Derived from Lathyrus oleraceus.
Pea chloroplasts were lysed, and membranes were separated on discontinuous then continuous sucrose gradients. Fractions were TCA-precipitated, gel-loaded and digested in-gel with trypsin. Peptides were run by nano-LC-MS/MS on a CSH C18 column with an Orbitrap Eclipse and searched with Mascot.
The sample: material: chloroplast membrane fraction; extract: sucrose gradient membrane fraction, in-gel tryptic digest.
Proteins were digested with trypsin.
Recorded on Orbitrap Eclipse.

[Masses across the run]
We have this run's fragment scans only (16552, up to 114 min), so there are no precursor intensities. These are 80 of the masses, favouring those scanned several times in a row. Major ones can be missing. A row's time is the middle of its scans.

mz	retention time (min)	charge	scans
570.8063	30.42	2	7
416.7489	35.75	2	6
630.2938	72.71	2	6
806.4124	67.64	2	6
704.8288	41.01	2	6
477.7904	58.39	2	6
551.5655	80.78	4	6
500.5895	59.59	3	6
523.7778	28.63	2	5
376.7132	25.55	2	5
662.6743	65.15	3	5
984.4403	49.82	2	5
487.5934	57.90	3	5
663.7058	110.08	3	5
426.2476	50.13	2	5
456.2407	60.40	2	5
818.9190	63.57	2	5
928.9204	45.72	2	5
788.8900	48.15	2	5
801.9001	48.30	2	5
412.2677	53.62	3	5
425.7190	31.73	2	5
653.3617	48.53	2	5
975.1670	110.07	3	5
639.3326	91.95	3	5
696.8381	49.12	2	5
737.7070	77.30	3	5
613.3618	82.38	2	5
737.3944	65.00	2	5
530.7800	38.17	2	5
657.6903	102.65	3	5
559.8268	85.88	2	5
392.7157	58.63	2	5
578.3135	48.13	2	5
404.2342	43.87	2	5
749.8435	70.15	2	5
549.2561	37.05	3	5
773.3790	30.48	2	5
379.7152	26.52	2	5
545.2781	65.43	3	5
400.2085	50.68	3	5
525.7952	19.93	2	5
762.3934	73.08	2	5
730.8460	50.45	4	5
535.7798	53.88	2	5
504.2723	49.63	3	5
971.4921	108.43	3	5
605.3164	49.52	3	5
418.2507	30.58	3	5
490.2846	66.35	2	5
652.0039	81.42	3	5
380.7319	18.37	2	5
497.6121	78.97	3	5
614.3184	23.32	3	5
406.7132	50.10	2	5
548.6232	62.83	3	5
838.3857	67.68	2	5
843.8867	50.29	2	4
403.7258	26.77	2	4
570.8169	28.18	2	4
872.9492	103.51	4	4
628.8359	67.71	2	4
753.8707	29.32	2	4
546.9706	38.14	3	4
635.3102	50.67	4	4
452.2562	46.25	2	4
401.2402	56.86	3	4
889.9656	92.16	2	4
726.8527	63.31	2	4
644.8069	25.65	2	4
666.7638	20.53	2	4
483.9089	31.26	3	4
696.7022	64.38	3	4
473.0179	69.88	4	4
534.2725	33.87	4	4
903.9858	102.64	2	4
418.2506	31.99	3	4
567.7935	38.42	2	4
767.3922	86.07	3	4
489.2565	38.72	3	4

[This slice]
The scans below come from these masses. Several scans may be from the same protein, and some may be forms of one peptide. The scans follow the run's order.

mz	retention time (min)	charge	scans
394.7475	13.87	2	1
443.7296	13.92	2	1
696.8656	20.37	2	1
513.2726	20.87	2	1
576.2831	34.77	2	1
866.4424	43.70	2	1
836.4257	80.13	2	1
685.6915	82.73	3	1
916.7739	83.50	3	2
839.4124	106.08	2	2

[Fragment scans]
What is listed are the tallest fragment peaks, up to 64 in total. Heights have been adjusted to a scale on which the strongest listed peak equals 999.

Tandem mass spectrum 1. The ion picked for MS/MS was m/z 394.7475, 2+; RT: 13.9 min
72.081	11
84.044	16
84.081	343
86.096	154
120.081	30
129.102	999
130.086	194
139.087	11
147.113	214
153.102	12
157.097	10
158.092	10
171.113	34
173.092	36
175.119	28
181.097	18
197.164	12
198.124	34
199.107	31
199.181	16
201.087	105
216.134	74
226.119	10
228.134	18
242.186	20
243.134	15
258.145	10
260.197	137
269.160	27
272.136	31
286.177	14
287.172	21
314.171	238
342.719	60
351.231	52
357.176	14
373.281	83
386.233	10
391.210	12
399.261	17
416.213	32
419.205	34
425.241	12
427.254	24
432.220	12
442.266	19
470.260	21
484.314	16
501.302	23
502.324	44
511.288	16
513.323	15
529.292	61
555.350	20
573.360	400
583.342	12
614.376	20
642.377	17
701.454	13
Explained peaks: y1 (147.113); y2 (260.197); y3 (373.281); y4 (502.324); y5 (573.360); y6 (701.454); y6++ (351.231); b2 (216.134); b3 (287.172); b4 (416.213); b6 (642.377); y1-H2O (129.102); y1-NH3 (130.086); y2-H2O (242.186); y4-H2O (484.314); y5-H2O (555.350); y6-NH3++ (342.719); b2-H2O (198.124); b2-NH3 (199.107); b3-H2O (269.160); b5-H2O (511.288); precursor-NH3++ (386.233); internal-AE-CO (173.092); internal-AE (201.087); internal-EL (243.134); internal-AEL (314.171); internal-AELL (427.254); internal-KAEL (442.266); imm E-H2O (84.044); imm K-NH3 (84.081); imm L/I (86.096)
Hits:
#1 SKAELLK (very strong)
Source protein: Protease Do-like 8 (KIW84_011892, A0A9D5BG97)

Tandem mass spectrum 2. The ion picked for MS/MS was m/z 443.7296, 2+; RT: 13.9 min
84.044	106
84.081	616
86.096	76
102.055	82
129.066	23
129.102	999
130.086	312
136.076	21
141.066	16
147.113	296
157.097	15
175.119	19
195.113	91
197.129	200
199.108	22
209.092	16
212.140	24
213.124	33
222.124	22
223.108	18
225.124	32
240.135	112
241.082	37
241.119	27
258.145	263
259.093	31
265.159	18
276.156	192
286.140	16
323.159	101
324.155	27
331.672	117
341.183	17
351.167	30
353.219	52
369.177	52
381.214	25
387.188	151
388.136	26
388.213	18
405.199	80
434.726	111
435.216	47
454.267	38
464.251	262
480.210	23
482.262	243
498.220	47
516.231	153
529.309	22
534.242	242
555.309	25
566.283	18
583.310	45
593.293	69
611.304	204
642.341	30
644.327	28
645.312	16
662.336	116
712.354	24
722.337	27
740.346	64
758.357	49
Explained peaks: y1 (147.113); y2 (276.156); y3 (405.199); y4 (534.242); y5 (662.336); y5++ (331.672); y6++ (388.213); b2 (225.124); b3 (353.219); b4 (482.262); b5 (611.304); b6 (740.346); y1-H2O (129.102); y1-NH3 (130.086); y2-H2O (258.145); y3-H2O (387.188); y4-H2O (516.231); y5-H2O (644.327); y5-NH3 (645.312); y5-NH3++ (323.159); b4-H2O (464.251); b5-H2O (593.293); b6-H2O (722.337); a1 (84.044); a2 (197.129); a4 (454.267); a5 (583.310); a6 (712.354); precursor-H2O++ (434.726); precursor-NH3++ (435.216); internal-EE-H2O (241.082); internal-EE (259.093); internal-EEE (388.136); imm K-NH3 (84.081); imm L/I (86.096); imm E (102.055)
Hits:
#1 [Gln->pyro-Glu]-QLKEEEK (very strong)
Source protein: Inner membrane protein PPF-1, chloroplastic (PPF-1, Q9FY06)

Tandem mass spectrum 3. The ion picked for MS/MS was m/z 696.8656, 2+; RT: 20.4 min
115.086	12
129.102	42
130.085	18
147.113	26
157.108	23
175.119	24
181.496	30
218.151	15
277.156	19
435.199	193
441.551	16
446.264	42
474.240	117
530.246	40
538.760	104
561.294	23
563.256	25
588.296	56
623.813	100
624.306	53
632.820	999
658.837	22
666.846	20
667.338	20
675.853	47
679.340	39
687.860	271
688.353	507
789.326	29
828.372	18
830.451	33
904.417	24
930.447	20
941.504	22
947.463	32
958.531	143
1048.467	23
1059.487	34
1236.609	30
Explained peaks: y1 (147.113); y2 (218.151); y4 (446.264); y5 (561.294); y8 (958.531); y10 (1236.609); b3 (435.199); b4 (563.256); b7 (947.463); b7++ (474.240); b8++ (538.760); b9++ (588.296); b10++ (623.813); y1-H2O (129.102); y1-NH3 (130.085); y8-NH3 (941.504); b7-NH3 (930.447); b8-NH3 (1059.487); b8-NH3++ (530.246); precursor-H2O++ (687.860); precursor-NH3++ (688.353)
Hits:
#1 RYDQLRDEVAK (very strong)
Source protein: AtTam37 zinc finger domain-containing protein (KIW84_056790, A0A9D4WZA6)

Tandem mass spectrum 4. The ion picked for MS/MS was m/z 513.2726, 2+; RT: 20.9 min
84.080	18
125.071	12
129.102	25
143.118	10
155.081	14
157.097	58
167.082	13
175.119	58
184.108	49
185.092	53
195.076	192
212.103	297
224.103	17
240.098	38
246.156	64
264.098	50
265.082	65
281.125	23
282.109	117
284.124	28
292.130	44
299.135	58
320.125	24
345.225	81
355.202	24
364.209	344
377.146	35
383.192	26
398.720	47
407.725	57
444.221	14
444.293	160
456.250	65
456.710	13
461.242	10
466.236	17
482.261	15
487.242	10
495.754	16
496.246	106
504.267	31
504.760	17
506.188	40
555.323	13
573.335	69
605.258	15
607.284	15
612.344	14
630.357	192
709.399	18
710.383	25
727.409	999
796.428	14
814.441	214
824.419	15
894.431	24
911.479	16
Explained peaks: y1 (175.119); y2 (246.156); y3 (345.225); y4 (444.293); y5 (573.335); y6 (630.357); y7 (727.409); y7++ (364.209); y8 (814.441); y8++ (407.725); y9++ (456.250); b2 (212.103); b3 (299.135); y5-H2O (555.323); y6-H2O (612.344); y7-H2O (709.399); y7-NH3 (710.383); y7-H2O++ (355.202); y8-H2O (796.428); y8-H2O++ (398.720); b2-NH3 (195.076); b3-H2O (281.125); b3-NH3 (282.109); a2 (184.108); precursor-H2O++ (504.267); precursor-NH3++ (504.760); internal-PG (155.081); internal-PS-CO (157.097); internal-PS-H2O (167.082); internal-PS (185.092); internal-PGE (284.124); internal-PGEV (383.192); internal-PGEVV (482.261)
Hits:
#1 NPSPGEVVAR (very strong)
Source protein: Protease Do-like 8 (KIW84_011892, A0A9D5BG97)

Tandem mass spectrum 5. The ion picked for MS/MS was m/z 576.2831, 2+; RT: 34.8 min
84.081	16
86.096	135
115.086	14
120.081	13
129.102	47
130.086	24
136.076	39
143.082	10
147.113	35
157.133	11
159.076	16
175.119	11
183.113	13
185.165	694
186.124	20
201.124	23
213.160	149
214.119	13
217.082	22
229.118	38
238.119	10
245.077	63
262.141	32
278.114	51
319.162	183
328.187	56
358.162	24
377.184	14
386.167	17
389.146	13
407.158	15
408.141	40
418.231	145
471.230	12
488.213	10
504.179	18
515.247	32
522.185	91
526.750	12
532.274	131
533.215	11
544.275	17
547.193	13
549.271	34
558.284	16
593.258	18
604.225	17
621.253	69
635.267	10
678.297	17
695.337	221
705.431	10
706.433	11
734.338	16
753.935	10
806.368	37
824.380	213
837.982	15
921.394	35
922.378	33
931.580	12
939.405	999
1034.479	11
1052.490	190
Explained peaks: y1 (147.113); y2 (262.141); y3 (319.162); y4 (418.231); y5 (532.274); y6 (695.337); y7 (824.380); y8 (939.405); y9 (1052.490); y9++ (526.750); b2 (213.160); b3 (328.187); b6 (734.338); y1-H2O (129.102); y1-NH3 (130.086); y5-NH3 (515.247); y7-H2O (806.368); y8-H2O (921.394); y8-NH3 (922.378); y9-H2O (1034.479); a2 (185.165); internal-NV-CO (186.124); internal-LD-CO (201.124); internal-NV (214.119); internal-DE-CO (217.082); internal-LD (229.118); internal-DE (245.077); internal-YN (278.114); internal-LDE (358.162); internal-YNV (377.184); internal-NVGD (386.167); internal-EYN-H2O (389.146); internal-EYN (407.158); internal-DEY (408.141); internal-DEYN (522.185); imm K-NH3 (84.081); imm L/I (86.096); imm Y (136.076)
Hits:
#1 VLDEYNVGDK (very strong)
Source protein: Protease Do-like 8 (KIW84_011892, A0A9D5BG97)

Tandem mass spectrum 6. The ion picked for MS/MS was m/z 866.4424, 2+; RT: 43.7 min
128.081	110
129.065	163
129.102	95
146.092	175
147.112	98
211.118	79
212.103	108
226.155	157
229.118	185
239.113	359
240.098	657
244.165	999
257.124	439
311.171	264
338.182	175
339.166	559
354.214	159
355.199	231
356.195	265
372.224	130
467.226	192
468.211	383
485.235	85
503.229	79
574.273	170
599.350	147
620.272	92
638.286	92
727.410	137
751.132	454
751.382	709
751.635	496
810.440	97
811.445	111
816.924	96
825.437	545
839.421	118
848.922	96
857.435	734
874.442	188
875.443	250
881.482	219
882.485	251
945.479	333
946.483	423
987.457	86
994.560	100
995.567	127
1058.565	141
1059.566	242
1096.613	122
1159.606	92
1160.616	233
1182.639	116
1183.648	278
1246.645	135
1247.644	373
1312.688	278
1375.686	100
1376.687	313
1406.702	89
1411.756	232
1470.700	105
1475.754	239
Explained peaks: no assignments
Hits: unidentified
Seems to contain ions of: QQVESTLAM[Oxidation]QNLQPK [z=2] - y1 (147.112); y2 (244.165); b2 (257.124); b3 (356.195); y3 (372.224); b4 (485.235); y5 (599.350); y6 (727.410); b8 (857.435); y7 (874.442); y8 (945.479); y9 (1058.565); y11 (1246.645); y12 (1375.686)

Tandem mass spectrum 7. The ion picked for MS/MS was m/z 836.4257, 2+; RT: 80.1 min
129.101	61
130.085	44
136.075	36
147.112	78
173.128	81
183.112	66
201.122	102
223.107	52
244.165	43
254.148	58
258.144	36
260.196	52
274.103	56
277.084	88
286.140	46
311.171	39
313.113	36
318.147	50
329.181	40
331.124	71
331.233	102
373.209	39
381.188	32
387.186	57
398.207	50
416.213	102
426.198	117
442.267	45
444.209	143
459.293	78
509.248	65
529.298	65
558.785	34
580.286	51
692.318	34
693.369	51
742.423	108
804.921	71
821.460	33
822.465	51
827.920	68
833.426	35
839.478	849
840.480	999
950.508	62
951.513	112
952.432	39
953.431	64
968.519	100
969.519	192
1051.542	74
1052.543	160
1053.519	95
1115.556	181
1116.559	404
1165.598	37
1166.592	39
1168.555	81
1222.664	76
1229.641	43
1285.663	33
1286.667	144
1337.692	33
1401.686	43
Explained peaks: y1 (147.112); y2 (260.196); y3 (331.233); y4 (459.293); y6 (742.423); y7 (839.478); y8 (968.519); y9 (1115.556); y11 (1285.663); b2 (201.122); b4 (387.186); b5 (444.209); y1-H2O (129.101); y1-NH3 (130.085); y4-NH3 (442.267); y8-H2O (950.508); b2-H2O (183.112); b3-H2O (254.148); b5-H2O (426.198); a2 (173.128); a3 (244.165); a5 (416.213); precursor-NH3++ (827.920); internal-SAD (274.103); internal-DGI (286.140); internal-GIM[Oxidation] (318.147); internal-SADG (331.124); internal-PPWQ (509.248); internal-PPWQA (580.286); internal-PPWQAL (693.369)
Hits:
#1 ISADGIM[Oxidation]EPPWQALK (very strong)
Source protein: AtTam37 zinc finger domain-containing protein (KIW84_056790, A0A9D4WZA6)

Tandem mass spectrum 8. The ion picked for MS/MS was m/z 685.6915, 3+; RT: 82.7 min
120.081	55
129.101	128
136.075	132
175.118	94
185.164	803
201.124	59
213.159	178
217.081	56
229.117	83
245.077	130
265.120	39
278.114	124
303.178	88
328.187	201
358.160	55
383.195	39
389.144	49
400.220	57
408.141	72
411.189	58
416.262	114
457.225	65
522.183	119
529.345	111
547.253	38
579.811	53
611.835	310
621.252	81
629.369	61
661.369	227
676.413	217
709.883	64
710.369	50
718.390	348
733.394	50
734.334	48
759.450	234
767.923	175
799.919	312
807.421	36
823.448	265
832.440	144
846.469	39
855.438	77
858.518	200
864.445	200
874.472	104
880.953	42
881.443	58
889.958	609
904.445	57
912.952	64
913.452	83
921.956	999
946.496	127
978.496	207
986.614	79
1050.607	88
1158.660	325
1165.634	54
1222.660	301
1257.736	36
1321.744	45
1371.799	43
Against scan 5, this peptide measures about 903.50 Da heavier. The peaks in common include scan 5's b2, b3 and b6. Moved by the same mass, divided by the ion's charge: scan 5's y1 to 1050.607 (y8 here), y2 to 1165.634 (y9 here), y3 to 1222.660 (y10 here), y9++ to 978.496 (y16++ here).
Explained peaks: y1 (175.118); y2 (303.178); y3 (416.262); y4 (529.345); y5 (676.413); y6 (823.448); y8 (1050.607); y9 (1165.634); y10 (1222.660); y10++ (611.835); y11++ (661.369); y12++ (718.390); y13++ (799.919); y14++ (864.445); y15++ (921.956); y16++ (978.496); b2 (213.159); b3 (328.187); b4 (457.225); b6 (734.334); y6-CH4SO (759.450); y7-CH4SO (858.518); y8-CH4SO (986.614); y10-CH4SO (1158.660); y11-CH4SO (1257.736); y11-CH4SO++ (629.369); y12-NH3++ (709.883); y13-CH4SO++ (767.923); y14-CH4SO++ (832.440); y14-H2O++ (855.438); y15-CH4SO++ (889.958); y15-H2O++ (912.952); y15-NH3++ (913.452); y16-CH4SO++ (946.496); a2 (185.164); internal-LD-CO (201.124); internal-DE-CO (217.081); internal-LD (229.117); internal-DE (245.077); internal-YN (278.114); internal-LDE (358.160); internal-VGDK (400.220); internal-DEY (408.141); internal-DEYN (522.183); imm F (120.081); imm Y (136.075)
Hits:
#1 VLDEYNVGDKVM[Oxidation]FLIQR (very strong)
Source protein: Protease Do-like 8 (KIW84_011892, A0A9D5BG97)

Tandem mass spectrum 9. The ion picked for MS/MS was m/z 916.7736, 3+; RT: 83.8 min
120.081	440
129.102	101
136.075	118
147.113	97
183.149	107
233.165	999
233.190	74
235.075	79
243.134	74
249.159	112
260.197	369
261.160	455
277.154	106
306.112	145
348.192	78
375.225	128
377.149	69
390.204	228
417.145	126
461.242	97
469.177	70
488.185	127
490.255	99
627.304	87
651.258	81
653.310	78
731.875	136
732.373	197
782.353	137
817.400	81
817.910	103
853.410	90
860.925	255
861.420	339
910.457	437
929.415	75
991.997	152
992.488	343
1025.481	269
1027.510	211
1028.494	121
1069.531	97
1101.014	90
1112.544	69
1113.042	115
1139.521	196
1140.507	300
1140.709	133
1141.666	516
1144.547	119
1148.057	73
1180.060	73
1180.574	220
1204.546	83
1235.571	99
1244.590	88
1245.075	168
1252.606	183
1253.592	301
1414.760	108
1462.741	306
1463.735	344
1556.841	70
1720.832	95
Explained peaks: y1 (147.113); y2 (260.197); y3 (375.225); y4 (490.255); y5 (653.310); y6 (782.353); y7 (910.457); y8 (1025.481); y9 (1139.521); y10 (1252.606); y12 (1462.741); y12++ (731.875); y14++ (817.400); y15 (1720.832); y15++ (860.925); y17++ (991.997); y18++ (1027.510); y19++ (1101.014); y20++ (1144.547); y21++ (1180.060); y22++ (1244.590); b2 (261.160); b3 (390.204); b4 (461.242); b8 (929.415); b9 (1028.494); b22++ (1245.075); y1-H2O (129.102); y10-NH3 (1235.571); y20-CH4SO++ (1112.544); y21-CH4SO++ (1148.057); a2 (233.165); internal-SM[Oxidation] (235.075); internal-LE (243.134); internal-ASM[Oxidation] (306.112); internal-ASM[Oxidation]A (377.149); internal-SM[Oxidation]AY (469.177); imm F (120.081); imm Y (136.075); y12++ isotope (732.373); y15++ isotope (861.420); y20-CH4SO++ isotope (1113.042); y12 isotope (1463.735)
Hits:
#1 FLEASM[Oxidation]AYVSGNPILNDKEYDDLK (very strong)
Source protein: PGR5-like protein 1A (KIW84_042086, A0A9D4XBN5)

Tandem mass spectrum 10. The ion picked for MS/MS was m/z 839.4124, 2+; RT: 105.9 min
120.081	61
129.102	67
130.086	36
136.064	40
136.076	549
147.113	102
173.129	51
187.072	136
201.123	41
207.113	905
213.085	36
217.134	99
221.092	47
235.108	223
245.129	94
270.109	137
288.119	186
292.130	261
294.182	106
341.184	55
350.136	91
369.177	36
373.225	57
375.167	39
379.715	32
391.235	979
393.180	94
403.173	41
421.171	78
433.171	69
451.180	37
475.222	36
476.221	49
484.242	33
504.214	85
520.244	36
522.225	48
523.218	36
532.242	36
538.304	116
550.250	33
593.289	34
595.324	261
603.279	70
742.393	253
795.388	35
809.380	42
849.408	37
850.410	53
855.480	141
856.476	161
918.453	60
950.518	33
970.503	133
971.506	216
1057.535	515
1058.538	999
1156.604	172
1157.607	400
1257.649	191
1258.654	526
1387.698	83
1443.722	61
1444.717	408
Explained peaks: y1 (147.113); y2 (294.182); y3 (391.235); y4 (538.304); y5 (595.324); y6 (742.393); y7 (855.480); y8 (970.503); y9 (1057.535); y10 (1156.604); y11 (1257.649); y13 (1443.722); b2 (235.108); b3 (292.130); b4 (421.171); b5 (522.225); y1-H2O (129.102); y1-NH3 (130.086); y3-H2O (373.225); y14-NH3++ (795.388); b5-H2O (504.214); b6-H2O (603.279); a2 (207.113); a4 (393.180); internal-TV-CO (173.129); internal-GE (187.072); internal-TV (201.123); internal-FP-CO (217.134); internal-YG (221.092); internal-FP (245.129); internal-GET-H2O (270.109); internal-GET (288.119); internal-YGE (350.136); internal-YGET (451.180); imm F (120.081); imm Y (136.076)
Hits:
#1 AYGETVSDIFGFPFK (very strong)
Source protein: AtTam37 zinc finger domain-containing protein (KIW84_056790, A0A9D4WZA6)

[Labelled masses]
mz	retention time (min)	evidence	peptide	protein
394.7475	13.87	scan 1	SKAELLK	Protease Do-like 8 (A0A9D5BG97)
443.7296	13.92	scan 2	[Gln->pyro-Glu]-QLKEEEK	PPF-1
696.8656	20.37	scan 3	RYDQLRDEVAK	AtTam37 zinc finger domain-containing protein (A0A9D4WZA6)
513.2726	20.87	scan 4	NPSPGEVVAR	Protease Do-like 8 (A0A9D5BG97)
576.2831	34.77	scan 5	VLDEYNVGDK	Protease Do-like 8 (A0A9D5BG97)
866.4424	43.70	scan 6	not assigned	-
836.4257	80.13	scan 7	ISADGIM[Oxidation]EPPWQALK	AtTam37 zinc finger domain-containing protein (A0A9D4WZA6)
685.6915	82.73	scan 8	VLDEYNVGDKVM[Oxidation]FLIQR	Protease Do-like 8 (A0A9D5BG97)
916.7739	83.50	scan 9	FLEASM[Oxidation]AYVSGNPILNDKEYDDLK	PGR5-like protein 1A (A0A9D4XBN5)
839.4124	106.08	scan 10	AYGETVSDIFGFPFK	AtTam37 zinc finger domain-containing protein (A0A9D4WZA6)

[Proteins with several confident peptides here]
- Scans 1, 4, 5 and 8: 4 peptides of Protease Do-like 8 (KIW84_011892, A0A9D5BG97). These scans cover residues 184-193 and 413-436 of its 452 residues.
- Scans 3, 7 and 10: 3 peptides of AtTam37 zinc finger domain-containing protein (KIW84_056790, A0A9D4WZA6). These scans cover residues 26-40, 190-204 and 259-269 of its 472 residues.